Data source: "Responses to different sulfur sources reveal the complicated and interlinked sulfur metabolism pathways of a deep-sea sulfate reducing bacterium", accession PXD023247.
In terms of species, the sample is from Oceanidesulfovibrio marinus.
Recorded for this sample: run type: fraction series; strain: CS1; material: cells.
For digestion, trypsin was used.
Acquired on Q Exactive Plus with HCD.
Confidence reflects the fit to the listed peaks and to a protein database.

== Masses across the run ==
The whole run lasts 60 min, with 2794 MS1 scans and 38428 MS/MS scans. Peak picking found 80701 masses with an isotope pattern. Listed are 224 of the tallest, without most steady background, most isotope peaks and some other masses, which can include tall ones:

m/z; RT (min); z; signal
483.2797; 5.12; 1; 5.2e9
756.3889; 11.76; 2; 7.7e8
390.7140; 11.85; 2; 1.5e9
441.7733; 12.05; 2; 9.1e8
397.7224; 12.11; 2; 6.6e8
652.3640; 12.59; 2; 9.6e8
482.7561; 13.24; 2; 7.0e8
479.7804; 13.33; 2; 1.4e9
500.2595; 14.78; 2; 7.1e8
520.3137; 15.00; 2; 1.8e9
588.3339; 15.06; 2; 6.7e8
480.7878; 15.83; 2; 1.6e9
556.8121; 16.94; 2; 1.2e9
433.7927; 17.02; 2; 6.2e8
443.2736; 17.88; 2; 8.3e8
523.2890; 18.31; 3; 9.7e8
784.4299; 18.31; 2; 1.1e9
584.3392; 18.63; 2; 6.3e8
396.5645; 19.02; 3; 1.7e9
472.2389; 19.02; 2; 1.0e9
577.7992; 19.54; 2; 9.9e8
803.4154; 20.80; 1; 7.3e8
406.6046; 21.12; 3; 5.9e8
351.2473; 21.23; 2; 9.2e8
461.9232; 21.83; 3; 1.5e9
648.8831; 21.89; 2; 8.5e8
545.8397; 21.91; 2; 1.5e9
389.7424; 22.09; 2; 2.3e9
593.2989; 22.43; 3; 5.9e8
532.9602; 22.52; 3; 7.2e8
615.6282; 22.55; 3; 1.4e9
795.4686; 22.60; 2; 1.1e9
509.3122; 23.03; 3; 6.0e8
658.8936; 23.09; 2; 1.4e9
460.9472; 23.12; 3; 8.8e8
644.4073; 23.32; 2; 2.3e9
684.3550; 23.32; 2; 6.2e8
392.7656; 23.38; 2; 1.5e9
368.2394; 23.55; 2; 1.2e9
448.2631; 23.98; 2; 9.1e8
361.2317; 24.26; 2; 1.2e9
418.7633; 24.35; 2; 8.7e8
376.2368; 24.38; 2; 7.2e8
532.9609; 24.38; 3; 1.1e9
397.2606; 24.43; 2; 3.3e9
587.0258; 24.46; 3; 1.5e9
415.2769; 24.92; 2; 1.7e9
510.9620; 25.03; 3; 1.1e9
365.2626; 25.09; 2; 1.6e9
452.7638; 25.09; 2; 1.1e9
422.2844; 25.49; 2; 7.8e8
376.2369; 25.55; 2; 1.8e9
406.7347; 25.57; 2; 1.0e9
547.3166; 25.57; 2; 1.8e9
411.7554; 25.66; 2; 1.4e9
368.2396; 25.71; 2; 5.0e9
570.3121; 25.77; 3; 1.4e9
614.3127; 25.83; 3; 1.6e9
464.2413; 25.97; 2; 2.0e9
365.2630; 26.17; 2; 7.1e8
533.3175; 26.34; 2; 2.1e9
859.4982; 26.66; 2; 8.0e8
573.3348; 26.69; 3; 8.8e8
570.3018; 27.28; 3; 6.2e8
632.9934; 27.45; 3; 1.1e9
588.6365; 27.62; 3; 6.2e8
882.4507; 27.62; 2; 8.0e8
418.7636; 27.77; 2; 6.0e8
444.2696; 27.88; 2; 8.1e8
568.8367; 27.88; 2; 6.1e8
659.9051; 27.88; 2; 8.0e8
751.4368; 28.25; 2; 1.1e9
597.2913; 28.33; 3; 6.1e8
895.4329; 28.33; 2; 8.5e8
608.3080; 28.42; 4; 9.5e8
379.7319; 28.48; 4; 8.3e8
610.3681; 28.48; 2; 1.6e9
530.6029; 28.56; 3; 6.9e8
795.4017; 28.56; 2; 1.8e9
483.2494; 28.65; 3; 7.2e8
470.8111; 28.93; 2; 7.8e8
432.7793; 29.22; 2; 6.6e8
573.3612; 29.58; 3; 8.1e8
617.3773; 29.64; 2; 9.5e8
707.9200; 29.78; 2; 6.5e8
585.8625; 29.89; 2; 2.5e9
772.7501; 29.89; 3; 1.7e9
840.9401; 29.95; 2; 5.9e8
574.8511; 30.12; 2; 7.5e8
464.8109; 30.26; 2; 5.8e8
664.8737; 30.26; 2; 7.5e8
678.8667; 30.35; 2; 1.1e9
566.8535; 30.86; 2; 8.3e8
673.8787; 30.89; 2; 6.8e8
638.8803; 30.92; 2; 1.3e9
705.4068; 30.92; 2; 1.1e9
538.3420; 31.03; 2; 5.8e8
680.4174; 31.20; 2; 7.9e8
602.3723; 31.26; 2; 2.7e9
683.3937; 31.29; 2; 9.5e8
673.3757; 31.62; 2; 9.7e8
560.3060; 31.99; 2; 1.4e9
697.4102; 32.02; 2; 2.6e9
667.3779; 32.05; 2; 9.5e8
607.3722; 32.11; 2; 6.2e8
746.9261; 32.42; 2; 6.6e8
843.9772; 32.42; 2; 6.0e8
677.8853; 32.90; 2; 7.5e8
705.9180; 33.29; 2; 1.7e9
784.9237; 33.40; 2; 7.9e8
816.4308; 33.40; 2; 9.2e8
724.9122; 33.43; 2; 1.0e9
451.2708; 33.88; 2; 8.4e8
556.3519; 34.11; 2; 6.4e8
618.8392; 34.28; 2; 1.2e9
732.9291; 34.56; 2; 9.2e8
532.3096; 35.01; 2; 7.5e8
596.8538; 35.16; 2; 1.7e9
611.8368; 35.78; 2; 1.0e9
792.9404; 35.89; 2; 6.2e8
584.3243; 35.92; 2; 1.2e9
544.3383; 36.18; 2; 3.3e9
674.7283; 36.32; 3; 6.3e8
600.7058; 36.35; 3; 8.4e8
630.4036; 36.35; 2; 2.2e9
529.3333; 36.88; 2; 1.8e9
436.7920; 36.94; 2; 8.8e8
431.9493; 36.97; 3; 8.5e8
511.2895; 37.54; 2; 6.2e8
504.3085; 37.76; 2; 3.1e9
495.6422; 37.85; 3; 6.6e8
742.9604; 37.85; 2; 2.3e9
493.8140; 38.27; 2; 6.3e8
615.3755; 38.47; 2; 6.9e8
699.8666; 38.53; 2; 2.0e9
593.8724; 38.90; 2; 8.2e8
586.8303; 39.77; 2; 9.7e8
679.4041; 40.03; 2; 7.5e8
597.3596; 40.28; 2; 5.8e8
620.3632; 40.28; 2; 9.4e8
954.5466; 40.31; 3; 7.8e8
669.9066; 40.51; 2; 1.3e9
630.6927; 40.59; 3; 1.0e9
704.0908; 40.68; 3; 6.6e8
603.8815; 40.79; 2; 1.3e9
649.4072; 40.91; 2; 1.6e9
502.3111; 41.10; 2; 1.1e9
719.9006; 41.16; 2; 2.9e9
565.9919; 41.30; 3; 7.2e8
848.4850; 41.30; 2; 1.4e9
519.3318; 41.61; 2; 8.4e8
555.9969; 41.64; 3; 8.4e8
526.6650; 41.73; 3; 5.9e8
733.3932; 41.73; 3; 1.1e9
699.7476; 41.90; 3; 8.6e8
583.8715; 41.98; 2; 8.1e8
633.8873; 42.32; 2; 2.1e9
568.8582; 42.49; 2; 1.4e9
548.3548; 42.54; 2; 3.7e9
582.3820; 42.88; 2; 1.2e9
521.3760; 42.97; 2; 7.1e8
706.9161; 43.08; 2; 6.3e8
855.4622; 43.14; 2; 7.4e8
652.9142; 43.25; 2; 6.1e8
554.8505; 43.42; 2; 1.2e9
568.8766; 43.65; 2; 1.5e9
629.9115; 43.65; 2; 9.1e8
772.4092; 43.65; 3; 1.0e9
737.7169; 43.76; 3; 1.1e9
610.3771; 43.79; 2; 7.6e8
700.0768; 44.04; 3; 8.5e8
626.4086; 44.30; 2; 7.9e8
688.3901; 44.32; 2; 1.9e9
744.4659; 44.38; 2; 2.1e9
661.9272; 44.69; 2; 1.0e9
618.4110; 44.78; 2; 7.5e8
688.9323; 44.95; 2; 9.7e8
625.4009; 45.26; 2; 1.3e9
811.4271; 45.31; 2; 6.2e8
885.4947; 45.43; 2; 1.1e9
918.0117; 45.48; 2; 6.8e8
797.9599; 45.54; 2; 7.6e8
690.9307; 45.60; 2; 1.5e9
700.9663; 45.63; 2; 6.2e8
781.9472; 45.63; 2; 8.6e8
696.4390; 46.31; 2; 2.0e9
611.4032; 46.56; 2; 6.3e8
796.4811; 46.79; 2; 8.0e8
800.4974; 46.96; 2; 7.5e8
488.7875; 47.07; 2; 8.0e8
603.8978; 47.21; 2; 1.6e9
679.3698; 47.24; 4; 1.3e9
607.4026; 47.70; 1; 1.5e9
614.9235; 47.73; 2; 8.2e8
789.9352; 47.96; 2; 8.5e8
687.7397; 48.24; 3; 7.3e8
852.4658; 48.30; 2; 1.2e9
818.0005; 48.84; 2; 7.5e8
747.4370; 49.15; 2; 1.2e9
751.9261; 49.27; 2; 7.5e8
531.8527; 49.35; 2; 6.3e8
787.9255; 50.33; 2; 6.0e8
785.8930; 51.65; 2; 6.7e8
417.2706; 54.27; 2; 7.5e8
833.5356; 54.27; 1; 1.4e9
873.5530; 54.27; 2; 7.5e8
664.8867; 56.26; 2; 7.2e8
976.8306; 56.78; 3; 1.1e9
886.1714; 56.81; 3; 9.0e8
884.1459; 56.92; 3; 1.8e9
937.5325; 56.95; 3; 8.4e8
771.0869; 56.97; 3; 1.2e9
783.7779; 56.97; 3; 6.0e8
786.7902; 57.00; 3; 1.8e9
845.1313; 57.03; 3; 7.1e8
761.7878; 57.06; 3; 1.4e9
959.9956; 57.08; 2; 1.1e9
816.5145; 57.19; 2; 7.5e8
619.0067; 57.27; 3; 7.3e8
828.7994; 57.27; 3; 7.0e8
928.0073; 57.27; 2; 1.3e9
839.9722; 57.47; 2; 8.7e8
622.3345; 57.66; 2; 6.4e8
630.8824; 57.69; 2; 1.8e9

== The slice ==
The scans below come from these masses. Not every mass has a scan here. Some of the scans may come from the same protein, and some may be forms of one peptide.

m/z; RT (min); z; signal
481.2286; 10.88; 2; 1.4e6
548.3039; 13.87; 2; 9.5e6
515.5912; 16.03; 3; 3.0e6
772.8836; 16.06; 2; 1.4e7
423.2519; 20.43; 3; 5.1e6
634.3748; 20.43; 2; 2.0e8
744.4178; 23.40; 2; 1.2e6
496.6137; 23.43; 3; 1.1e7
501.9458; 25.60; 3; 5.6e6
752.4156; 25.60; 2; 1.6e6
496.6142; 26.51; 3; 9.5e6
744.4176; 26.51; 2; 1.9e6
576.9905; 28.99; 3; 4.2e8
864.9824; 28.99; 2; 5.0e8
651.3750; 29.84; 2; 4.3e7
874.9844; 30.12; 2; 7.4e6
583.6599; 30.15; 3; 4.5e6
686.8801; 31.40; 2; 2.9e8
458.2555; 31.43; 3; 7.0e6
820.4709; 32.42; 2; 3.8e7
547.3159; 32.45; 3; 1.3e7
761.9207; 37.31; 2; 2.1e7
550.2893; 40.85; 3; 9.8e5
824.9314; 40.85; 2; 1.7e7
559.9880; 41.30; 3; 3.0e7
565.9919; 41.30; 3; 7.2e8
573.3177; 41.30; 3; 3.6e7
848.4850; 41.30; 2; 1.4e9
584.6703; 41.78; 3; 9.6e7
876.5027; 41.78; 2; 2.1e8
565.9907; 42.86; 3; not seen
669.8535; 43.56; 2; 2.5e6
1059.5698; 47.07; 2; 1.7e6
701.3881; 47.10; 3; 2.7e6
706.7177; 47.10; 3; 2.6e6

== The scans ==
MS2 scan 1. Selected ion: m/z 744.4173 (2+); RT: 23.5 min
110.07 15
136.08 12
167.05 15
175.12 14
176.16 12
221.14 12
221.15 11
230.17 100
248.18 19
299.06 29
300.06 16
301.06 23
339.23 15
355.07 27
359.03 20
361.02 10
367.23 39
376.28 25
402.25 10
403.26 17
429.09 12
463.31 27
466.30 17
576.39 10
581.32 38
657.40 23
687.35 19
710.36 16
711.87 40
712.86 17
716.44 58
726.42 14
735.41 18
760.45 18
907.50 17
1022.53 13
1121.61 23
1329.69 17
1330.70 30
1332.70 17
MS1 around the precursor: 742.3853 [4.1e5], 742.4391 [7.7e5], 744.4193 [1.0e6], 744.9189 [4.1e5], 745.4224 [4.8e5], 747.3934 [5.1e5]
Best match: [TMT6plex]-HVDEW[Oxidation]ISK[TMT6plex]
Confidence: 0.90
Protein: Glycine betaine/L-proline ABC transporter substrate-binding protein ProX (proX, A0A6P1ZF96)
Fragment ions: 376.28 = y(1), 463.31 = y(2), 576.39 = y(3), 907.50 = y(5), 1022.53 = y(6), 1121.61 = y(7), 367.23 = b(1), 466.30 = b(2), 581.32 = b(3), 710.36 = b(4), 760.45 = y(4)-H2O, 339.23 = a(1), 735.41 = p-H2O^2+, 110.07 = Imm-H, 230.17 = tag ion

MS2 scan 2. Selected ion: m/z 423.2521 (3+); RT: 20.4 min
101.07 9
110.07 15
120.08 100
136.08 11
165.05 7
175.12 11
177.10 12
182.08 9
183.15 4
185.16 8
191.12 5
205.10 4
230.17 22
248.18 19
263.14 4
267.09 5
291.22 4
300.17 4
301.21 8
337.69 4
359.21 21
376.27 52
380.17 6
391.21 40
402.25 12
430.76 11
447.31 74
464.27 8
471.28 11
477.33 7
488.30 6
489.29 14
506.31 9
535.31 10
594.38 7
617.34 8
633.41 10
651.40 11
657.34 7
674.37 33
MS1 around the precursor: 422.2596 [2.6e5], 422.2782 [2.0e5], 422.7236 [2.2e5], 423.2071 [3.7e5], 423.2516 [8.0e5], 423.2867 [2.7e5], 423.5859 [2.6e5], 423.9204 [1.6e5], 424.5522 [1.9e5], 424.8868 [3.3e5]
Best match: [TMT6plex]-ATSQGFAK[TMT6plex]
Confidence: 0.99
Protein: Putative sulfate exporter family transporter (DQK91_12760, A0A6P1ZIS2)
Fragment ions: 376.27 = y(1), 447.31 = y(2), 594.38 = y(3), 651.40 = y(4), 301.21 = b(1), 402.25 = b(2), 489.29 = b(3), 617.34 = b(4), 674.37 = b(5), 471.28 = b(3)-H2O, 657.34 = b(5)-NH3, 177.10 = int(GF-CO), 205.10 = int(GF), 101.07 = Imm-Q, 120.08 = Imm-F, 230.17 = tag ion

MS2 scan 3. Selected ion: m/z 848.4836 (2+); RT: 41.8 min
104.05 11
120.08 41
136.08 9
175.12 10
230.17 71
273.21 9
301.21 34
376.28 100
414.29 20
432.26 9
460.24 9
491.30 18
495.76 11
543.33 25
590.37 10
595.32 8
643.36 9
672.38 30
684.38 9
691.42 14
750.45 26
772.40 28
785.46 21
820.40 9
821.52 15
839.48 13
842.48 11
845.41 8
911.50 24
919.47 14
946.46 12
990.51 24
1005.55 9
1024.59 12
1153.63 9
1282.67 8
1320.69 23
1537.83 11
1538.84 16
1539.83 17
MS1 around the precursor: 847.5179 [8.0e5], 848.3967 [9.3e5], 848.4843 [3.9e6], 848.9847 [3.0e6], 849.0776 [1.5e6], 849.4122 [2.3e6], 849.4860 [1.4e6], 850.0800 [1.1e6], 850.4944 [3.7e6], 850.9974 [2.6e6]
Best match: [TMT6plex]-ALEELGYTVDK[TMT6plex]
Confidence: 0.99
Protein: Glycine betaine/L-proline ABC transporter substrate-binding protein ProX (proX, A0A6P1ZF96)
Fragment ions: 376.28 = y(1), 491.30 = y(2), 590.37 = y(3), 691.42 = y(4), 911.50 = y(6), 1024.59 = y(7), 1153.63 = y(8), 1282.67 = y(9), 301.21 = b(1), 414.29 = b(2), 543.33 = b(3), 672.38 = b(4), 785.46 = b(5), 842.48 = b(6), 1005.55 = b(7), 1320.69 = b(10), 273.21 = a(1), 839.48 = p-H2O^2+, 136.08 = Imm-Y, 230.17 = tag ion

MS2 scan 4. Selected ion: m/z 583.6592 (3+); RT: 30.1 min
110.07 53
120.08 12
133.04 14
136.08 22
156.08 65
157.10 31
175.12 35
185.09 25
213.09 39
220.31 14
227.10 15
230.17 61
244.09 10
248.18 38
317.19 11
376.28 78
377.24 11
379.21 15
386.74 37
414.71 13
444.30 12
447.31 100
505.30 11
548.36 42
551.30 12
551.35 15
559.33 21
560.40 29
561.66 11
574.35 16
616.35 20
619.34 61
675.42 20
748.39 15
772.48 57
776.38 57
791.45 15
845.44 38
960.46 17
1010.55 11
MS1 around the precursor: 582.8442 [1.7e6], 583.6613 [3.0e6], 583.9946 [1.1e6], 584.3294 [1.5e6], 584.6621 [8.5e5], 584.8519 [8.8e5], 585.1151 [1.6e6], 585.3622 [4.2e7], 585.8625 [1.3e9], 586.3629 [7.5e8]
Best match: [TMT6plex]-FQNPELNETAK[TMT6plex]
Confidence: 0.99
Protein: Putative sulfate exporter family transporter (DQK91_12760, A0A6P1ZIS2)
Fragment ions: 376.28 = y(1), 447.31 = y(2), 548.36 = y(3), 791.45 = y(5), 377.24 = b(1), 505.30 = b(2), 619.34 = b(3), 845.44 = b(5), 120.08 = Imm-F, 230.17 = tag ion

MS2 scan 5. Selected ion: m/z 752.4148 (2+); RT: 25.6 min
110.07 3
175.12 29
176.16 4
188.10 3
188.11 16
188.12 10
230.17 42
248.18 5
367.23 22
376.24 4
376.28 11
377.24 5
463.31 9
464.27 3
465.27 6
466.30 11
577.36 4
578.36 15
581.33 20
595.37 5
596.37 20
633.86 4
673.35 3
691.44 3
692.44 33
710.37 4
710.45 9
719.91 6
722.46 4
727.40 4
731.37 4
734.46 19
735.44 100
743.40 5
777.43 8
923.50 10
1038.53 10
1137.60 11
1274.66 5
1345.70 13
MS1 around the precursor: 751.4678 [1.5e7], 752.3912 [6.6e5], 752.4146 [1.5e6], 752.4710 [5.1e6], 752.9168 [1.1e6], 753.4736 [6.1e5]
Compared with scan 1, the neutral mass is about 16.00 Da heavier. The peaks in common include scan 1's b(1), b(2), b(3), b(4), y(1) and y(2). Shifted by that mass: that scan's y(5) to 923.50, y(6) to 1038.53, y(7) to 1137.60.
Best match: [TMT6plex]-HVDEW[Dioxidation]ISK[TMT6plex]
Confidence: 0.85
Alternative assignments: something unlisted - 0.15
Protein: Glycine betaine/L-proline ABC transporter substrate-binding protein ProX (proX, A0A6P1ZF96)
Fragment ions: 376.28 = y(1), 463.31 = y(2), 923.50 = y(5), 1038.53 = y(6), 1137.60 = y(7), 367.23 = b(1), 466.30 = b(2), 581.33 = b(3), 710.37 = b(4), 777.43 = y(4)-NH3, 743.40 = p-H2O^2+, 110.07 = Imm-H, 230.17 = tag ion

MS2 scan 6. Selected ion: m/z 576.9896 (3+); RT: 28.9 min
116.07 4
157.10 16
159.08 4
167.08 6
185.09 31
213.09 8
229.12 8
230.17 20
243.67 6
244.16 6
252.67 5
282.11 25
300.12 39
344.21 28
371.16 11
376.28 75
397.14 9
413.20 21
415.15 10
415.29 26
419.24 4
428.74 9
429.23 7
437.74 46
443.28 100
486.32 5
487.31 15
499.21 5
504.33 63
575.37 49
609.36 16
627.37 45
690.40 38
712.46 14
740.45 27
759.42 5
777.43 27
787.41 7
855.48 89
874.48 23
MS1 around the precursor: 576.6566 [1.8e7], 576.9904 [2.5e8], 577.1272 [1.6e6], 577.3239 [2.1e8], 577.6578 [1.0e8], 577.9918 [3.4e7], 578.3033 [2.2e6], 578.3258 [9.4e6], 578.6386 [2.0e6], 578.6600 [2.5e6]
Best match: [TMT6plex]-NVPSIDPSDAQK[TMT6plex]
Confidence: 0.99
Protein: Glycine betaine/L-proline ABC transporter substrate-binding protein ProX (proX, A0A6P1ZF96)
Fragment ions: 376.28 = y(1), 504.33 = y(2), 252.67 = y(2)^2+, 575.37 = y(3), 690.40 = y(4), 777.43 = y(5), 874.48 = y(6), 437.74 = y(6)^2+, 344.21 = b(1), 443.28 = b(2), 627.37 = b(4), 740.45 = b(5), 855.48 = b(6), 486.32 = y(2)-H2O, 487.31 = y(2)-NH3, 244.16 = y(2)-NH3^2+, 759.42 = y(5)-H2O, 428.74 = y(6)-H2O^2+, 429.23 = y(6)-NH3^2+, 609.36 = b(4)-H2O, 415.29 = a(2), 712.46 = a(5), 157.10 = int(PS-CO), 167.08 = int(PS-H2O), 185.09 = int(PS), 213.09 = int(DP), 229.12 = int(ID), 282.11 = int(DPS-H2O), 300.12 = int(DPS), 371.16 = int(PSDA), 413.20 = int(PSID), 415.15 = int(DPSD), 499.21 = int(PSDAQ), 230.17 = tag ion

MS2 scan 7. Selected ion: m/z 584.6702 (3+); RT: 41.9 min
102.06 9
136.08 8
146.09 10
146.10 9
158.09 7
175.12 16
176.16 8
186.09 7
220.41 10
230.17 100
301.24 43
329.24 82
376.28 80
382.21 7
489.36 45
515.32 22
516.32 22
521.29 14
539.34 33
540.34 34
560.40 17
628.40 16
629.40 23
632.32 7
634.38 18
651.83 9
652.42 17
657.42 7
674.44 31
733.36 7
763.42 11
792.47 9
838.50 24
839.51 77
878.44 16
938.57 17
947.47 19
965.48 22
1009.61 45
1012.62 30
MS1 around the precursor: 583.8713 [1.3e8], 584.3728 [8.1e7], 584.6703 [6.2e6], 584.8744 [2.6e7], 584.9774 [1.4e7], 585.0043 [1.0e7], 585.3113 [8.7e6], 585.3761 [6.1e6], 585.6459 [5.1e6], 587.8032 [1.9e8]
Best match: [TMT6plex]-AYGLEDSINAIK[TMT6plex]
Confidence: 0.99
Protein: Glycine betaine/L-proline ABC transporter substrate-binding protein ProX (proX, A0A6P1ZF96)
Fragment ions: 376.28 = y(1), 489.36 = y(2), 560.40 = y(3), 674.44 = y(4), 521.29 = b(3), 634.38 = b(4), 763.42 = b(5), 878.44 = b(6), 965.48 = b(7), 657.42 = y(4)-NH3, 947.47 = b(7)-H2O, 102.06 = Imm-E, 136.08 = Imm-Y, 230.17 = tag ion

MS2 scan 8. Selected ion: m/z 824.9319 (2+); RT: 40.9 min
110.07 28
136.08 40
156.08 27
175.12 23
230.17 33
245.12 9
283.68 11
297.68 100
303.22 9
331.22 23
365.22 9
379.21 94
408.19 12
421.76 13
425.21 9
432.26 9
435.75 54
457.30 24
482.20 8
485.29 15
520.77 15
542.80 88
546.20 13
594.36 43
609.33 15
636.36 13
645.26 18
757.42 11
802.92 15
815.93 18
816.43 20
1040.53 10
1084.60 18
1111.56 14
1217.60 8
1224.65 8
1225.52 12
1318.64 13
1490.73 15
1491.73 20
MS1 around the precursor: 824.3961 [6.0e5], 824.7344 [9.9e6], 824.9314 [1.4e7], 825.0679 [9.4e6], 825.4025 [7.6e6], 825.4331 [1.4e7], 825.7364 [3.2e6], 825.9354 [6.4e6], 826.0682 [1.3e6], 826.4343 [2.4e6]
Best match: [TMT6plex]-TTGFFQEAIYSR
Confidence: 0.99
Protein: Glycine betaine/L-proline ABC transporter substrate-binding protein ProX (proX, A0A6P1ZF96)
Fragment ions: 175.12 = y(1), 425.21 = y(3), 609.33 = y(5), 1217.60 = y(10), 1318.64 = y(11), 331.22 = b(1), 432.26 = b(2), 636.36 = b(4), 1040.53 = b(7), 1111.56 = b(8), 1224.65 = b(9), 245.12 = y(2)-NH3, 408.19 = y(3)-NH3, 303.22 = a(1), 815.93 = p-H2O^2+, 136.08 = Imm-Y, 230.17 = tag ion, 816.43 = p-H2O^2+ isotope

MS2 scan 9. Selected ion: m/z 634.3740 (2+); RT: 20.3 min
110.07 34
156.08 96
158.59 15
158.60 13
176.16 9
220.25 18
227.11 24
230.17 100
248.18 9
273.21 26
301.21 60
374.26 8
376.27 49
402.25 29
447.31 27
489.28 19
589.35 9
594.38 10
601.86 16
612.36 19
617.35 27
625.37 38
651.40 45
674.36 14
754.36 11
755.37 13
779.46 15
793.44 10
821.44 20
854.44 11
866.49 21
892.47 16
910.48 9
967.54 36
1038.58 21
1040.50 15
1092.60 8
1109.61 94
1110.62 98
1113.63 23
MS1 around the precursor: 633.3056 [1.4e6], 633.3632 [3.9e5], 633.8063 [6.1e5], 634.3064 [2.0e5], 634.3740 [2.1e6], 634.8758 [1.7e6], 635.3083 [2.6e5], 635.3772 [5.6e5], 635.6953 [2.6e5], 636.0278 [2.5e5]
Same neutral mass as scan 2, at another charge and at about the same time. The peaks in common include that scan's b(2), b(3), b(4), b(5), y(1), y(2), y(3) and y(4).
Best match: [TMT6plex]-ATSQGFAK[TMT6plex]
Confidence: 0.99
Protein: Putative sulfate exporter family transporter (DQK91_12760, A0A6P1ZIS2)
Fragment ions: 376.27 = y(1), 447.31 = y(2), 594.38 = y(3), 651.40 = y(4), 779.46 = y(5), 866.49 = y(6), 967.54 = y(7), 301.21 = b(1), 402.25 = b(2), 489.28 = b(3), 617.35 = b(4), 674.36 = b(5), 821.44 = b(6), 892.47 = b(7), 273.21 = a(1), 374.26 = a(2), 589.35 = a(4), 793.44 = a(6), 625.37 = p-H2O^2+, 230.17 = tag ion

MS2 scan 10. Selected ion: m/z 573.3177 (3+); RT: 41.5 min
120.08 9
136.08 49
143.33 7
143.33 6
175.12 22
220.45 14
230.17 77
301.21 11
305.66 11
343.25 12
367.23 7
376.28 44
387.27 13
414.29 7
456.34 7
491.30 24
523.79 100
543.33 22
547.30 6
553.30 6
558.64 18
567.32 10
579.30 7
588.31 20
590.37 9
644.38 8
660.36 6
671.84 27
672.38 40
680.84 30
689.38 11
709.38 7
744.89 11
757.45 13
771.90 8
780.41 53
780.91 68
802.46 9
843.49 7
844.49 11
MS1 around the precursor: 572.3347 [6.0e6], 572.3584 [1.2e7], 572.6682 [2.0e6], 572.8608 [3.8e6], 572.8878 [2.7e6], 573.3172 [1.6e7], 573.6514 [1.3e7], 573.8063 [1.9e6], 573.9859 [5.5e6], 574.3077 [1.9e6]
Best match: unknown

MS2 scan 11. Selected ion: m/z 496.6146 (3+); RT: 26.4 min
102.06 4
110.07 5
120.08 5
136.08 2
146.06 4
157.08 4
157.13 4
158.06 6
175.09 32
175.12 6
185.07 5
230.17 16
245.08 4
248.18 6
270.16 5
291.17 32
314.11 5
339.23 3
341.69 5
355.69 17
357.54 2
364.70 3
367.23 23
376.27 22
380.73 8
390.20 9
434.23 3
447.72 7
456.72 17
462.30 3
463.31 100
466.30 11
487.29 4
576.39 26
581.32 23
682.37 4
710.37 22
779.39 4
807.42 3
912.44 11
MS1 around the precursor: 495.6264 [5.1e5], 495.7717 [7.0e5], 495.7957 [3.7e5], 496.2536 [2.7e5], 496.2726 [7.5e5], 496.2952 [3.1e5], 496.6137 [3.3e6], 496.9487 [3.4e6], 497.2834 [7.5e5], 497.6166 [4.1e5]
The same neutral mass as scan 1, in a different charge state, but 3 min later. Recurring here: that scan's b(1), b(2), b(3), b(4), y(1), y(2) and y(3).
Best match: [TMT6plex]-HVDEW[Oxidation]ISK[TMT6plex]
Confidence: 0.90
Protein: Glycine betaine/L-proline ABC transporter substrate-binding protein ProX (proX, A0A6P1ZF96)
Fragment ions: 376.27 = y(1), 463.31 = y(2), 576.39 = y(3), 367.23 = b(1), 466.30 = b(2), 581.32 = b(3), 291.17 = b(3)^2+, 710.37 = b(4), 355.69 = b(4)^2+, 912.44 = b(5), 456.72 = b(5)^2+, 380.73 = y(4)-H2O^2+, 447.72 = b(5)-H2O^2+, 339.23 = a(1), 682.37 = a(4), 245.08 = int(DE), 102.06 = Imm-E, 110.07 = Imm-H, 230.17 = tag ion

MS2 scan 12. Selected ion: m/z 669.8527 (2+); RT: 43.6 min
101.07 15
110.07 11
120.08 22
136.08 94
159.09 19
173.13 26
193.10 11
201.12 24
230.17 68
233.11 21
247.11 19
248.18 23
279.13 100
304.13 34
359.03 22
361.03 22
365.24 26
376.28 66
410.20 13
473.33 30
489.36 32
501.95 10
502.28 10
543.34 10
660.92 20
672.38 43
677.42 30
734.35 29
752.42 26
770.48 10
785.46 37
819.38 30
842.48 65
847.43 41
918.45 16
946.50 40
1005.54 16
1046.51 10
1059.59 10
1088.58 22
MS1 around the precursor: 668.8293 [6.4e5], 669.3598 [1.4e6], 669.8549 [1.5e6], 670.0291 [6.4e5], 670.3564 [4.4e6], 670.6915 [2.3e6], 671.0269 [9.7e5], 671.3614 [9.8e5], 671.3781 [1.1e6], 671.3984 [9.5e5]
Against scan 3, the neutral mass is about 357.26 Da lighter. The peaks in common include scan 3's b(3), b(4), b(5), b(6) and b(7). Shifted by that mass: that scan's y(3) to 233.11 (y(2) here).
Best match: [TMT6plex]-ALEELGYTVD
Confidence: 0.99
Protein: Glycine betaine/L-proline ABC transporter substrate-binding protein ProX (proX, A0A6P1ZF96)
Fragment ions: 233.11 = y(2), 543.34 = b(3), 672.38 = b(4), 785.46 = b(5), 842.48 = b(6), 1005.54 = b(7), 1088.58 = b(8)-H2O, 136.08 = Imm-Y, 230.17 = tag ion

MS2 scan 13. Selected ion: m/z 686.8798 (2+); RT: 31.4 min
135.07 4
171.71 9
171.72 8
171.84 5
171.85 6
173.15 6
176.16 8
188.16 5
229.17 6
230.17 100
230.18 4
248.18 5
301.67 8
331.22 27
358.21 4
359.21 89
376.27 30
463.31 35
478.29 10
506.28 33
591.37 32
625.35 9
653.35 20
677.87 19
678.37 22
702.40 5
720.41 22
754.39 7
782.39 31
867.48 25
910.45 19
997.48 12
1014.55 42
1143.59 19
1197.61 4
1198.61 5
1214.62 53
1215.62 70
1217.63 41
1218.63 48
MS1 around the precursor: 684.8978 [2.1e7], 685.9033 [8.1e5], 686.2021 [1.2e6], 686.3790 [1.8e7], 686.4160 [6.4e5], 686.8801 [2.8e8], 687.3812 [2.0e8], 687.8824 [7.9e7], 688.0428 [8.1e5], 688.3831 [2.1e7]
Best match: [TMT6plex]-EFFEQSK[TMT6plex]
Confidence: 0.99
Protein: Protein translocase subunit SecE (secE, A0A6P1ZKG9)
Fragment ions: 376.27 = y(1), 463.31 = y(2), 591.37 = y(3), 720.41 = y(4), 867.48 = y(5), 1014.55 = y(6), 359.21 = b(1), 506.28 = b(2), 653.35 = b(3), 782.39 = b(4), 910.45 = b(5), 997.48 = b(6), 702.40 = y(4)-H2O, 331.22 = a(1), 478.29 = a(2), 625.35 = a(3), 754.39 = a(4), 677.87 = p-H2O^2+, 678.37 = p-NH3^2+, 230.17 = tag ion

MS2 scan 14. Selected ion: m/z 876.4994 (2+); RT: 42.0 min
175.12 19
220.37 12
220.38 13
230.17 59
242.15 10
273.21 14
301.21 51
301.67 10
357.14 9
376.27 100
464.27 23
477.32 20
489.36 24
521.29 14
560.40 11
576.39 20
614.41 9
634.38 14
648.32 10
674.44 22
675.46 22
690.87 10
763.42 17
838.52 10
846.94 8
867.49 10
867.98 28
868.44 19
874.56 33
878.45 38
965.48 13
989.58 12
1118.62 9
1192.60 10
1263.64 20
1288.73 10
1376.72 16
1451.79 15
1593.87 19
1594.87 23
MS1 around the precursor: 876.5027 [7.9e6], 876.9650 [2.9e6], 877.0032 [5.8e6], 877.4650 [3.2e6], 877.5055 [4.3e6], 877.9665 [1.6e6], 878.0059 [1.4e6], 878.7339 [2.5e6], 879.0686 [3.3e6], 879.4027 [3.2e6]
Same neutral mass as scan 7, at another charge and at about the same time. Shared peaks include that scan's b(4), b(5), b(6), b(7), y(1), y(2), y(3) and y(4).
Best match: [TMT6plex]-AYGLEDSINAIK[TMT6plex]
Confidence: 0.99
Protein: Glycine betaine/L-proline ABC transporter substrate-binding protein ProX (proX, A0A6P1ZF96)
Fragment ions: 376.27 = y(1), 489.36 = y(2), 560.40 = y(3), 674.44 = y(4), 874.56 = y(6), 989.58 = y(7), 1118.62 = y(8), 1288.73 = y(10), 1451.79 = y(11), 301.21 = b(1), 464.27 = b(2), 521.29 = b(3), 634.38 = b(4), 763.42 = b(5), 878.45 = b(6), 965.48 = b(7), 1192.60 = b(9), 1263.64 = b(10), 1376.72 = b(11), 273.21 = a(1), 867.49 = p-H2O^2+, 867.98 = p-NH3^2+, 230.17 = tag ion

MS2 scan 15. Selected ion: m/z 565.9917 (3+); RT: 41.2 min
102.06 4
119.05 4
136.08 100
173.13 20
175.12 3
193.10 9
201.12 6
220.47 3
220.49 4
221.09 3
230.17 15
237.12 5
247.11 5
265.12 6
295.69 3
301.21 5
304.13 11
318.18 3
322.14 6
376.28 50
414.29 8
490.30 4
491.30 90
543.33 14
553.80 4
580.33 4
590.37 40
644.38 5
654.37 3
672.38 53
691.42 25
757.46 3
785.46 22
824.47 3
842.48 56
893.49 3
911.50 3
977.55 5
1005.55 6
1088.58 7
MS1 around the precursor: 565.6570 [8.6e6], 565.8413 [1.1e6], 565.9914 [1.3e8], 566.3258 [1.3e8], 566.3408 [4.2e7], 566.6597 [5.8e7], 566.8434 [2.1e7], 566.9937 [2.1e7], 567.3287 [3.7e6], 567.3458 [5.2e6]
The same neutral mass as scan 3, in a different charge state. Recurring here: that scan's b(5), b(6), b(7), y(1), y(2), y(3), y(4) and y(6).
Best match: [TMT6plex]-ALEELGYTVDK[TMT6plex]
Confidence: 0.99
Protein: Glycine betaine/L-proline ABC transporter substrate-binding protein ProX (proX, A0A6P1ZF96)
Fragment ions: 376.28 = y(1), 491.30 = y(2), 590.37 = y(3), 295.69 = y(3)^2+, 691.42 = y(4), 911.50 = y(6), 301.21 = b(1), 414.29 = b(2), 543.33 = b(3), 672.38 = b(4), 785.46 = b(5), 842.48 = b(6), 1005.55 = b(7), 893.49 = y(6)-H2O, 654.37 = b(4)-H2O, 824.47 = b(6)-H2O, 1088.58 = b(8)-H2O, 644.38 = a(4), 757.46 = a(5), 977.55 = a(7), 173.13 = int(TV-CO), 193.10 = int(GY-CO), 201.12 = int(TV), 221.09 = int(GY), 237.12 = int(YT-CO), 247.11 = int(YT-H2O), 265.12 = int(YT), 304.13 = int(GYT-H2O), 322.14 = int(GYT), 102.06 = Imm-E, 136.08 = Imm-Y, 230.17 = tag ion

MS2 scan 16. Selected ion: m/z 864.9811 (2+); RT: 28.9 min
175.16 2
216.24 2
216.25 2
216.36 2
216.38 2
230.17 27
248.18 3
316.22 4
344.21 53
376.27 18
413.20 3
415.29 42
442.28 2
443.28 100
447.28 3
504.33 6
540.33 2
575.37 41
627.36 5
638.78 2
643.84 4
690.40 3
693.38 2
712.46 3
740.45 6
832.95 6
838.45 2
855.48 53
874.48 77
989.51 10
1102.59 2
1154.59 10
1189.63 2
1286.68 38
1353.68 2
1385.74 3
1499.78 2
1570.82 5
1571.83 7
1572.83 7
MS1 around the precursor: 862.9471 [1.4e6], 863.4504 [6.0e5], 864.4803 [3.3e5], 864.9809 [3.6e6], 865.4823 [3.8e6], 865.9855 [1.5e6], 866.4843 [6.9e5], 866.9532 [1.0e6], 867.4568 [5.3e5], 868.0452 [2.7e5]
Same neutral mass as scan 6, at another charge and at about the same time. The peaks in common include scan 6's b(4), b(5), b(6), y(1), y(2), y(3), y(4) and y(6).
Best match: [TMT6plex]-NVPSIDPSDAQK[TMT6plex]
Confidence: 0.99
Protein: Glycine betaine/L-proline ABC transporter substrate-binding protein ProX (proX, A0A6P1ZF96)
Fragment ions: 376.27 = y(1), 504.33 = y(2), 575.37 = y(3), 690.40 = y(4), 874.48 = y(6), 989.51 = y(7), 1102.59 = y(8), 1189.63 = y(9), 1286.68 = y(10), 643.84 = y(10)^2+, 1385.74 = y(11), 693.38 = y(11)^2+, 344.21 = b(1), 443.28 = b(2), 540.33 = b(3), 627.36 = b(4), 740.45 = b(5), 855.48 = b(6), 1154.59 = b(9), 1353.68 = b(11), 838.45 = b(6)-NH3, 316.22 = a(1), 415.29 = a(2), 712.46 = a(5), 413.20 = int(PSID), 230.17 = tag ion

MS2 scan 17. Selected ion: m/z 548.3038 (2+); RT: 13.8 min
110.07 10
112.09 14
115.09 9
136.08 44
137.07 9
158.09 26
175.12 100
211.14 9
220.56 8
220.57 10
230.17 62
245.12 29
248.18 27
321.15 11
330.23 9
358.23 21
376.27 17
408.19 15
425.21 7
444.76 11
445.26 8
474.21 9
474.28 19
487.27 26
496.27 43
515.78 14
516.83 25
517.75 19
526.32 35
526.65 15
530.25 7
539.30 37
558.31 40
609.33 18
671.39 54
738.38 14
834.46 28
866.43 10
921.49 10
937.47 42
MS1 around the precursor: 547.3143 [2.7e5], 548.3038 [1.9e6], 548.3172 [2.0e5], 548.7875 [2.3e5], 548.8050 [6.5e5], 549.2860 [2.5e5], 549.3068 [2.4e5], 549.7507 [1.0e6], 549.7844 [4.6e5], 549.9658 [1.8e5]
Compared with scan 8, the neutral mass is about 553.26 Da lighter. Shared peaks include that scan's y(1), y(3) and y(5). Shifted by that mass: scan 8's b(7) to 487.27 (b(2) here), b(8) to 558.31 (b(3) here), b(9) to 671.39 (b(4) here).
Best match: [TMT6plex]-QEAIYSR
Confidence: 0.99
Protein: Glycine betaine/L-proline ABC transporter substrate-binding protein ProX (proX, A0A6P1ZF96)
Fragment ions: 175.12 = y(1), 425.21 = y(3), 609.33 = y(5), 738.38 = y(6), 358.23 = b(1), 487.27 = b(2), 558.31 = b(3), 671.39 = b(4), 834.46 = b(5), 921.49 = b(6), 158.09 = y(1)-NH3, 245.12 = y(2)-NH3, 408.19 = y(3)-NH3, 330.23 = a(1), 539.30 = p-H2O^2+, 112.09 = Imm-R-NH3, 136.08 = Imm-Y, 230.17 = tag ion

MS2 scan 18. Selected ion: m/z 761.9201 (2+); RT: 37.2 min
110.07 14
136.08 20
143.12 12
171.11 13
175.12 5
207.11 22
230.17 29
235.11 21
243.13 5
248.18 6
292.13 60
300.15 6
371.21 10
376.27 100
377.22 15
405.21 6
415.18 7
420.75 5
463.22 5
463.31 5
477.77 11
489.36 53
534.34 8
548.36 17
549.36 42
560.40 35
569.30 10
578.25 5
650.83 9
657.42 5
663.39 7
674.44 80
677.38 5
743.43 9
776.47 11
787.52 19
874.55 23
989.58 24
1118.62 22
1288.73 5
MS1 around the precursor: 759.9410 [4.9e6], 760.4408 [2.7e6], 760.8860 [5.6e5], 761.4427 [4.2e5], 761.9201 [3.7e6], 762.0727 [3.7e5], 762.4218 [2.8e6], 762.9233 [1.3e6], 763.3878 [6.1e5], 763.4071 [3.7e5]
Against scan 14, the neutral mass is about 229.16 Da lighter. Recurring here: scan 14's y(1), y(2), y(3), y(4), y(6), y(7), y(8) and y(10). Moved by the same mass: scan 14's b(2) to 235.11, b(3) to 292.13, b(4) to 405.21.
Best match: AYGLEDSINAIK[TMT6plex]
Confidence: 0.99
Protein: Glycine betaine/L-proline ABC transporter substrate-binding protein ProX (proX, A0A6P1ZF96)
Fragment ions: 376.27 = y(1), 489.36 = y(2), 560.40 = y(3), 674.44 = y(4), 787.52 = y(5), 874.55 = y(6), 989.58 = y(7), 1118.62 = y(8), 1288.73 = y(10), 235.11 = b(2), 292.13 = b(3), 405.21 = b(4), 657.42 = y(4)-NH3, 207.11 = a(2), 377.22 = a(4), 143.12 = int(GL-CO), 171.11 = int(GL), 243.13 = int(LE), 300.15 = int(GLE), 415.18 = int(GLED), 463.22 = int(YGLE), 136.08 = Imm-Y, 230.17 = tag ion

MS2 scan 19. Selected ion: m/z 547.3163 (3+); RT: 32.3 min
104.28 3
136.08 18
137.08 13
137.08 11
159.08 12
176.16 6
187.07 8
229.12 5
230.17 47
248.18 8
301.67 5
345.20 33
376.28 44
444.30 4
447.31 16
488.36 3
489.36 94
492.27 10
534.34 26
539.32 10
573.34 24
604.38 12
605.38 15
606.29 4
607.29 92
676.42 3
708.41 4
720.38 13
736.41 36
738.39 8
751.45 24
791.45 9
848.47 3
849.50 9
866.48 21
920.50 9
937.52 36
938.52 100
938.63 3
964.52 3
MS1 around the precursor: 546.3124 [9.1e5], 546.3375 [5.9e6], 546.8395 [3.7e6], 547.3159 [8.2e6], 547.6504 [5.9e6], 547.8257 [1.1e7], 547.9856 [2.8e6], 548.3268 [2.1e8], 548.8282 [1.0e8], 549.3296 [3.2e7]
Best match: [TMT6plex]-TIEYIN[Deamidated]AASAK[TMT6plex]
Confidence: 0.99
Protein: Putative sulfate exporter family transporter (DQK91_12760, A0A6P1ZIS2)
Fragment ions: 376.28 = y(1), 447.31 = y(2), 534.34 = y(3), 605.38 = y(4), 676.42 = y(5), 791.45 = y(6), 444.30 = b(2), 573.34 = b(3), 736.41 = b(4), 849.50 = b(5), 964.52 = b(6), 708.41 = a(4), 136.08 = Imm-Y, 230.17 = tag ion

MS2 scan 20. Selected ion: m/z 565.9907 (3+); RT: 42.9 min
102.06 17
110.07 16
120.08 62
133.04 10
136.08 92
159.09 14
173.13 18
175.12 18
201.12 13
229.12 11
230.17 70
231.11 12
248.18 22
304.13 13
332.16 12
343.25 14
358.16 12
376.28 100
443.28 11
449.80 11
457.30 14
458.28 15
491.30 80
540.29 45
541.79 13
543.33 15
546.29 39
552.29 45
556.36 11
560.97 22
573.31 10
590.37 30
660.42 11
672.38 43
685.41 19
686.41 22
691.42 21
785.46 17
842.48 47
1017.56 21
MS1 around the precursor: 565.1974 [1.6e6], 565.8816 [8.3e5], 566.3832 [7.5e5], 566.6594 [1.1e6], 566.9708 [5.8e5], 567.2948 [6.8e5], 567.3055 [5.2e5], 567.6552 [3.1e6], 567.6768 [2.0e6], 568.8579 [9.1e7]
The same neutral mass as scan 3, in a different charge state. Recurring here: that scan's b(3), b(4), b(5), b(6), y(1), y(2), y(3) and y(4).
Best match: [TMT6plex]-ALEELGYTVDK[TMT6plex]
Confidence: 0.98
Protein: Glycine betaine/L-proline ABC transporter substrate-binding protein ProX (proX, A0A6P1ZF96)
Fragment ions: 376.28 = y(1), 491.30 = y(2), 590.37 = y(3), 691.42 = y(4), 543.33 = b(3), 672.38 = b(4), 785.46 = b(5), 842.48 = b(6), 173.13 = int(TV-CO), 201.12 = int(TV), 102.06 = Imm-E, 136.08 = Imm-Y, 230.17 = tag ion

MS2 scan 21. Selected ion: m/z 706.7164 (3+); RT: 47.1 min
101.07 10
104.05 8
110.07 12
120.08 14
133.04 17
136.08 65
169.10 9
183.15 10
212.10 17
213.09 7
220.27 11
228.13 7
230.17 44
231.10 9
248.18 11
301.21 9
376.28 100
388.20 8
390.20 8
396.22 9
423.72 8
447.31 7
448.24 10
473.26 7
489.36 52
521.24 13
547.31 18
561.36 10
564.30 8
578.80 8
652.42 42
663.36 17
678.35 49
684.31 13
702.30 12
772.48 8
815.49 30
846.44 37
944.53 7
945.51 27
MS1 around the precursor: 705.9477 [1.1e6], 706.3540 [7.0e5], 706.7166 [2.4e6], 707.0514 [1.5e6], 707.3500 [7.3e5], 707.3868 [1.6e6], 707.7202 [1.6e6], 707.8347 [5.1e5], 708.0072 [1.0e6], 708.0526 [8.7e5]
Best match: [TMT6plex]-W[Dioxidation]VMPAVQTEYYIK[TMT6plex]
Confidence: 0.90
Protein: Putative sulfate exporter family transporter (DQK91_12760, A0A6P1ZIS2)
Fragment ions: 376.28 = y(1), 489.36 = y(2), 652.42 = y(3), 815.49 = y(4), 944.53 = y(5), 448.24 = b(1), 547.31 = b(2), 678.35 = b(3), 846.44 = b(5), 945.51 = b(6), 578.80 = y(7)-NH3^2+, 663.36 = y(9)-H2O^2+, 169.10 = int(PA), 213.09 = int(TE-H2O), 228.13 = int(VQ), 231.10 = int(TE), 396.22 = int(PAVQ), 101.07 = Imm-Q, 104.05 = Imm-M, 136.08 = Imm-Y, 230.17 = tag ion

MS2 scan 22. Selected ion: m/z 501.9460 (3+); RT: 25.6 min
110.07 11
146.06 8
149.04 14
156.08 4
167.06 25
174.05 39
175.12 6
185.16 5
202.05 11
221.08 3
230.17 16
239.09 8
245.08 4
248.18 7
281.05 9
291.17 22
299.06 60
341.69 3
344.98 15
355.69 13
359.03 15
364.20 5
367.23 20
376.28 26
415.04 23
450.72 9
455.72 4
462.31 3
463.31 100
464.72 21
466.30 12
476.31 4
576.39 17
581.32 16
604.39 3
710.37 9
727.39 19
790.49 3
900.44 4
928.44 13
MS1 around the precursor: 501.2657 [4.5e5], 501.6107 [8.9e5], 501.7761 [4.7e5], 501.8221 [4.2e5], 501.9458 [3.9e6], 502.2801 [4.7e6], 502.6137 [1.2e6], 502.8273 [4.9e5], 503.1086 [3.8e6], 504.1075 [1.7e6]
Same neutral mass as scan 5, in a different charge state and at about the same time. The peaks in common include that scan's b(1), b(2), b(3), b(4), y(1) and y(2).
Best match: [TMT6plex]-HVDEW[Dioxidation]ISK[TMT6plex]
Confidence: 0.90
Protein: Glycine betaine/L-proline ABC transporter substrate-binding protein ProX (proX, A0A6P1ZF96)
Fragment ions: 376.28 = y(1), 463.31 = y(2), 576.39 = y(3), 367.23 = b(1), 466.30 = b(2), 581.32 = b(3), 291.17 = b(3)^2+, 710.37 = b(4), 355.69 = b(4)^2+, 928.44 = b(5), 464.72 = b(5)^2+, 455.72 = b(5)-H2O^2+, 900.44 = a(5), 245.08 = int(DE), 110.07 = Imm-H, 230.17 = tag ion

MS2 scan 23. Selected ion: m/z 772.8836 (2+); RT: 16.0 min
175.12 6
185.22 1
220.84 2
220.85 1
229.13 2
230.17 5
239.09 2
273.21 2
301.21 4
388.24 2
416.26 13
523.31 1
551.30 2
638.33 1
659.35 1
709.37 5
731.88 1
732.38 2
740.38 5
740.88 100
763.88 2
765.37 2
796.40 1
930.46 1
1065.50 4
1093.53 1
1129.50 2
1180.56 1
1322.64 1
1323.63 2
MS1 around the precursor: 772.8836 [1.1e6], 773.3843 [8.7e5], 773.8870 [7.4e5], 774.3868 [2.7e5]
Best match: [TMT6plex]-ASYSASM[Oxidation]ADAVAR
Confidence: 0.99
Protein: Glycine betaine/L-proline ABC transporter substrate-binding protein ProX (proX, A0A6P1ZF96)
Fragment ions: 175.12 = y(1), 416.26 = y(4), 301.21 = b(1), 388.24 = b(2), 551.30 = b(3), 638.33 = b(4), 709.37 = b(5), 796.40 = b(6), 1129.50 = b(9), 229.13 = y(2)-NH3, 930.46 = y(10)-CH4SO, 1093.53 = y(11)-CH4SO, 1180.56 = y(12)-CH4SO, 1065.50 = b(9)-CH4SO, 273.21 = a(1), 523.31 = a(3), 740.88 = p-CH4SO^2+, 763.88 = p-H2O^2+, 230.17 = tag ion

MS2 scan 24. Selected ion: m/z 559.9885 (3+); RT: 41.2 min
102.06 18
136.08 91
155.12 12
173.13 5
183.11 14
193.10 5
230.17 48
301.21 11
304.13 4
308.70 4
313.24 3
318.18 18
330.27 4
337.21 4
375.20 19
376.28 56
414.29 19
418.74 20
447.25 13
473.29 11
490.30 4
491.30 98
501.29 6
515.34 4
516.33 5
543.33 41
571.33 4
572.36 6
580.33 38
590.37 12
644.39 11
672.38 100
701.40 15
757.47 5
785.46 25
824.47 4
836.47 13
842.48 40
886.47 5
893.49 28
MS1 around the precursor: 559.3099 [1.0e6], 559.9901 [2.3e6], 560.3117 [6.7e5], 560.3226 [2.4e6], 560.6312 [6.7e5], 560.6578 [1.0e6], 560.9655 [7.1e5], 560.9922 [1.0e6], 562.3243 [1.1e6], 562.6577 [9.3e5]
Against scan 20, this peptide measures about 18.01 Da lighter. Shared peaks include scan 20's b(3), b(4), b(5), b(6), y(1), y(2) and y(3).
Best match: [TMT6plex]-ALEELGYT[Dehydrated]VDK[TMT6plex]
Confidence: 0.90
Protein: Glycine betaine/L-proline ABC transporter substrate-binding protein ProX (proX, A0A6P1ZF96)
Fragment ions: 376.28 = y(1), 491.30 = y(2), 590.37 = y(3), 337.21 = y(4)^2+, 836.47 = y(5), 418.74 = y(5)^2+, 893.49 = y(6), 447.25 = y(6)^2+, 301.21 = b(1), 414.29 = b(2), 543.33 = b(3), 672.38 = b(4), 785.46 = b(5), 842.48 = b(6), 473.29 = y(2)-H2O, 572.36 = y(3)-H2O, 824.47 = b(6)-H2O, 515.34 = a(3), 644.39 = a(4), 757.47 = a(5), 155.12 = int(T[Dehydrated]V-CO), 183.11 = int(T[Dehydrated]V), 304.13 = int(GYT[Dehydrated]), 102.06 = Imm-E, 136.08 = Imm-Y, 230.17 = tag ion

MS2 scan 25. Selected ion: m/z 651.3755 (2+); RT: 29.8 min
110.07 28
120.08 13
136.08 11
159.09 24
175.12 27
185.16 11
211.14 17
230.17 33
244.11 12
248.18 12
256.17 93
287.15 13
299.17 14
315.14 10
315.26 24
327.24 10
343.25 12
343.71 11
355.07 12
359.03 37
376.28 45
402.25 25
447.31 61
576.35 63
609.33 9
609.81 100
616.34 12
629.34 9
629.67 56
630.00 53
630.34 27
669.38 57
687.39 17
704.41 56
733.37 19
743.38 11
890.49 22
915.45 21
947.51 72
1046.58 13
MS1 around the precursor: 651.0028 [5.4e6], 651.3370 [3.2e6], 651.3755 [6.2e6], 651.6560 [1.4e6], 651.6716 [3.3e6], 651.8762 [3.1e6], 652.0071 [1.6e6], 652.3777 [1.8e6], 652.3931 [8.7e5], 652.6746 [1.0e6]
Best match: AAIVGWQEAK[TMT6plex]
Confidence: 0.99
Protein: Putative sulfate exporter family transporter (DQK91_12760, A0A6P1ZIS2)
Fragment ions: 376.28 = y(1), 447.31 = y(2), 576.35 = y(3), 704.41 = y(4), 890.49 = y(5), 947.51 = y(6), 1046.58 = y(7), 256.17 = b(3), 687.39 = y(4)-NH3, 159.09 = Imm-W, 230.17 = tag ion

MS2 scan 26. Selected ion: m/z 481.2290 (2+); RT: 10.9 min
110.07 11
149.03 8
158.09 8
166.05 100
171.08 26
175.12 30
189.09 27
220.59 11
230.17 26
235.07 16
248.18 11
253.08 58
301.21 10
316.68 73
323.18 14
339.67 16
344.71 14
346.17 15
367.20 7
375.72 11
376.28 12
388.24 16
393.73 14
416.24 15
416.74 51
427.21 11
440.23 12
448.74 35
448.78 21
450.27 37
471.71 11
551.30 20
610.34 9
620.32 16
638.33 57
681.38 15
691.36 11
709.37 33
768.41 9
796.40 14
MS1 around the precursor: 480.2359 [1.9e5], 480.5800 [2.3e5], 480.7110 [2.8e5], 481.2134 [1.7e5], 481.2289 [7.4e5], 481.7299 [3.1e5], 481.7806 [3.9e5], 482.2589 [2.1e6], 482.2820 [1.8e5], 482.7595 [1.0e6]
Relative to scan 23, the neutral mass is about 583.31 Da lighter. Recurring here: that scan's b(1), b(2), b(3), b(4), b(5) and b(6).
Best match: [TMT6plex]-ASYSASM[Oxidation]
Confidence: 0.99
Protein: Glycine betaine/L-proline ABC transporter substrate-binding protein ProX (proX, A0A6P1ZF96)
Fragment ions: 166.05 = y(1), 253.08 = y(2), 301.21 = b(1), 388.24 = b(2), 551.30 = b(3), 638.33 = b(4), 709.37 = b(5), 796.40 = b(6), 189.09 = y(2)-CH4SO, 235.07 = y(2)-H2O, 620.32 = b(4)-H2O, 691.36 = b(5)-H2O, 610.34 = a(4), 681.38 = a(5), 768.41 = a(6), 230.17 = tag ion

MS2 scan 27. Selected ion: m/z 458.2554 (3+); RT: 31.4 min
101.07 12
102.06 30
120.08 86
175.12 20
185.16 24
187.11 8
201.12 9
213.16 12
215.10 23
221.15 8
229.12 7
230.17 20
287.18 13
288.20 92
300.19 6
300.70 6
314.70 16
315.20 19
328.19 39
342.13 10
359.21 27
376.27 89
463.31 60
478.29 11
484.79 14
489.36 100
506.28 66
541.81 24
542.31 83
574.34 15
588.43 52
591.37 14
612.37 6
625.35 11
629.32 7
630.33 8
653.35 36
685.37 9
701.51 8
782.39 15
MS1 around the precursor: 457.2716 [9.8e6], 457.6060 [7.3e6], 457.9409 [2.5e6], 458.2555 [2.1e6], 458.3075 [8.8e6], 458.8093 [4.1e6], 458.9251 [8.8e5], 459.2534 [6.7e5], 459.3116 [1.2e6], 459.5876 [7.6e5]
Same neutral mass as scan 13, in a different charge state and at about the same time. Shared peaks include scan 13's b(1), b(2), b(3), b(4), y(1), y(2) and y(3).
Best match: [TMT6plex]-EFFEQSK[TMT6plex]
Confidence: 0.99
Protein: Protein translocase subunit SecE (secE, A0A6P1ZKG9)
Fragment ions: 376.27 = y(1), 463.31 = y(2), 591.37 = y(3), 359.21 = b(1), 506.28 = b(2), 653.35 = b(3), 782.39 = b(4), 574.34 = y(3)-NH3, 287.18 = y(3)-H2O^2+, 478.29 = a(2), 625.35 = a(3), 101.07 = Imm-Q, 102.06 = Imm-E, 120.08 = Imm-F, 230.17 = tag ion

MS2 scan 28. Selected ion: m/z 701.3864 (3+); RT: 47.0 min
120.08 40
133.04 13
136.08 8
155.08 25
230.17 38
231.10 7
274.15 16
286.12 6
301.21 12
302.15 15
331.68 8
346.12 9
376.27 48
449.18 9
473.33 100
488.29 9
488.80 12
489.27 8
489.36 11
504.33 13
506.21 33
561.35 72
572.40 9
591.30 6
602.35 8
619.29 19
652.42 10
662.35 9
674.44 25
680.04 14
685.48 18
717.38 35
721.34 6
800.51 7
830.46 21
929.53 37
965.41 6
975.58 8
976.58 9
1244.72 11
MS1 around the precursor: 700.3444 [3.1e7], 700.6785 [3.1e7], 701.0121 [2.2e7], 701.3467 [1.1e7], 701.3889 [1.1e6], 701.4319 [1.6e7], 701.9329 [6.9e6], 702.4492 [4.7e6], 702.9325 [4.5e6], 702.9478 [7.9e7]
Against scan 21, the neutral mass is about 15.99 Da lighter. Shared peaks include scan 21's y(1), y(2) and y(3). Moved by the same mass: scan 21's b(3) to 662.35.
Best match: [TMT6plex]-WVM[Oxidation]PAVQTEYYIK[TMT6plex]
Confidence: 0.90
Protein: Putative sulfate exporter family transporter (DQK91_12760, A0A6P1ZIS2)
Fragment ions: 376.27 = y(1), 489.36 = y(2), 652.42 = y(3), 662.35 = b(3), 136.08 = Imm-Y, 230.17 = tag ion
Looks chimeric with: [TMT6plex]-AGMLDLVPK[TMT6plex] (2+), giving 473.33 = y(2), 489.27 = b(3), 572.40 = y(3), 602.35 = b(4), 685.48 = y(4), 717.38 = b(5), 800.51 = y(5), 830.46 = b(6), 929.53 = b(7)

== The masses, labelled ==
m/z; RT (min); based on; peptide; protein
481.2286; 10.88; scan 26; [TMT6plex]-ASYSASM[Oxidation]; proX
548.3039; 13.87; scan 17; [TMT6plex]-QEAIYSR; proX
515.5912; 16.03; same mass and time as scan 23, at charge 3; [TMT6plex]-ASYSASM[Oxidation]ADAVAR; proX
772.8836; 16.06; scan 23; [TMT6plex]-ASYSASM[Oxidation]ADAVAR; proX
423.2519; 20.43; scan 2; [TMT6plex]-ATSQGFAK[TMT6plex]; Putative sulfate exporter family transporter (A0A6P1ZIS2)
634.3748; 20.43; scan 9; [TMT6plex]-ATSQGFAK[TMT6plex]; Putative sulfate exporter family transporter (A0A6P1ZIS2)
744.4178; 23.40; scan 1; [TMT6plex]-HVDEW[Oxidation]ISK[TMT6plex]; proX
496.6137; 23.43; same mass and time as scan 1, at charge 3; [TMT6plex]-HVDEW[Oxidation]ISK[TMT6plex]; proX
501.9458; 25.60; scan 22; [TMT6plex]-HVDEW[Dioxidation]ISK[TMT6plex]; proX
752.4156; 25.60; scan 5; [TMT6plex]-HVDEW[Dioxidation]ISK[TMT6plex]; proX
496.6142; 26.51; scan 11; [TMT6plex]-HVDEW[Oxidation]ISK[TMT6plex]; proX
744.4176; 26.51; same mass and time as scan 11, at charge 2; [TMT6plex]-HVDEW[Oxidation]ISK[TMT6plex]; proX
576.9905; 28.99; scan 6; [TMT6plex]-NVPSIDPSDAQK[TMT6plex]; proX
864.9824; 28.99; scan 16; [TMT6plex]-NVPSIDPSDAQK[TMT6plex]; proX
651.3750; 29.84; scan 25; AAIVGWQEAK[TMT6plex]; Putative sulfate exporter family transporter (A0A6P1ZIS2)
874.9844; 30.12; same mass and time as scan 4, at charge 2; [TMT6plex]-FQNPELNETAK[TMT6plex]; Putative sulfate exporter family transporter (A0A6P1ZIS2)
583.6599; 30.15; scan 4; [TMT6plex]-FQNPELNETAK[TMT6plex]; Putative sulfate exporter family transporter (A0A6P1ZIS2)
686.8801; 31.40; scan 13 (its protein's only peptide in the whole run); [TMT6plex]-EFFEQSK[TMT6plex]; secE (rests on one peptide)
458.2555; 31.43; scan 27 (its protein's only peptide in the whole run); [TMT6plex]-EFFEQSK[TMT6plex]; secE (rests on one peptide)
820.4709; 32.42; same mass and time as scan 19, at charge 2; [TMT6plex]-TIEYIN[Deamidated]AASAK[TMT6plex]; Putative sulfate exporter family transporter (A0A6P1ZIS2)
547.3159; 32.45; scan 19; [TMT6plex]-TIEYIN[Deamidated]AASAK[TMT6plex]; Putative sulfate exporter family transporter (A0A6P1ZIS2)
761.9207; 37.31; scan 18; AYGLEDSINAIK[TMT6plex]; proX
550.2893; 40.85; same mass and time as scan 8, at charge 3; [TMT6plex]-TTGFFQEAIYSR; proX
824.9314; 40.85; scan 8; [TMT6plex]-TTGFFQEAIYSR; proX
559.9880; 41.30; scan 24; [TMT6plex]-ALEELGYT[Dehydrated]VDK[TMT6plex]; proX
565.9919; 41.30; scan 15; [TMT6plex]-ALEELGYTVDK[TMT6plex]; proX
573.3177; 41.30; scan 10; unknown; -
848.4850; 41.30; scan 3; [TMT6plex]-ALEELGYTVDK[TMT6plex]; proX
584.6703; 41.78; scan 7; [TMT6plex]-AYGLEDSINAIK[TMT6plex]; proX
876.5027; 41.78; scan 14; [TMT6plex]-AYGLEDSINAIK[TMT6plex]; proX
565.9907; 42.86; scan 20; [TMT6plex]-ALEELGYTVDK[TMT6plex]; proX
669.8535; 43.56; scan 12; [TMT6plex]-ALEELGYTVD; proX
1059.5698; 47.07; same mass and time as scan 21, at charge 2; [TMT6plex]-W[Dioxidation]VMPAVQTEYYIK[TMT6plex]; Putative sulfate exporter family transporter (A0A6P1ZIS2)
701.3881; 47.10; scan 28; [TMT6plex]-WVM[Oxidation]PAVQTEYYIK[TMT6plex]; Putative sulfate exporter family transporter (A0A6P1ZIS2)
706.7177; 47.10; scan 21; [TMT6plex]-W[Dioxidation]VMPAVQTEYYIK[TMT6plex]; Putative sulfate exporter family transporter (A0A6P1ZIS2)

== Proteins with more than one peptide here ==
- Scans 1, 3, 5, 6, 7, 8, 11, 12, 14, 15, 16, 17, 18, 20, 22, 23, 24 and 26: 9 peptides of Glycine betaine/L-proline ABC transporter substrate-binding protein ProX (proX, A0A6P1ZF96). These scans cover residues 42-64, 176-200, 231-242 and 319-326 of its 343 residues.
- Scans 2, 4, 9, 19, 21, 25 and 28: 5 peptides of Putative sulfate exporter family transporter (DQK91_12760, A0A6P1ZIS2). These scans cover residues 51-61, 65-72, 136-156 and 252-264 of its 556 residues.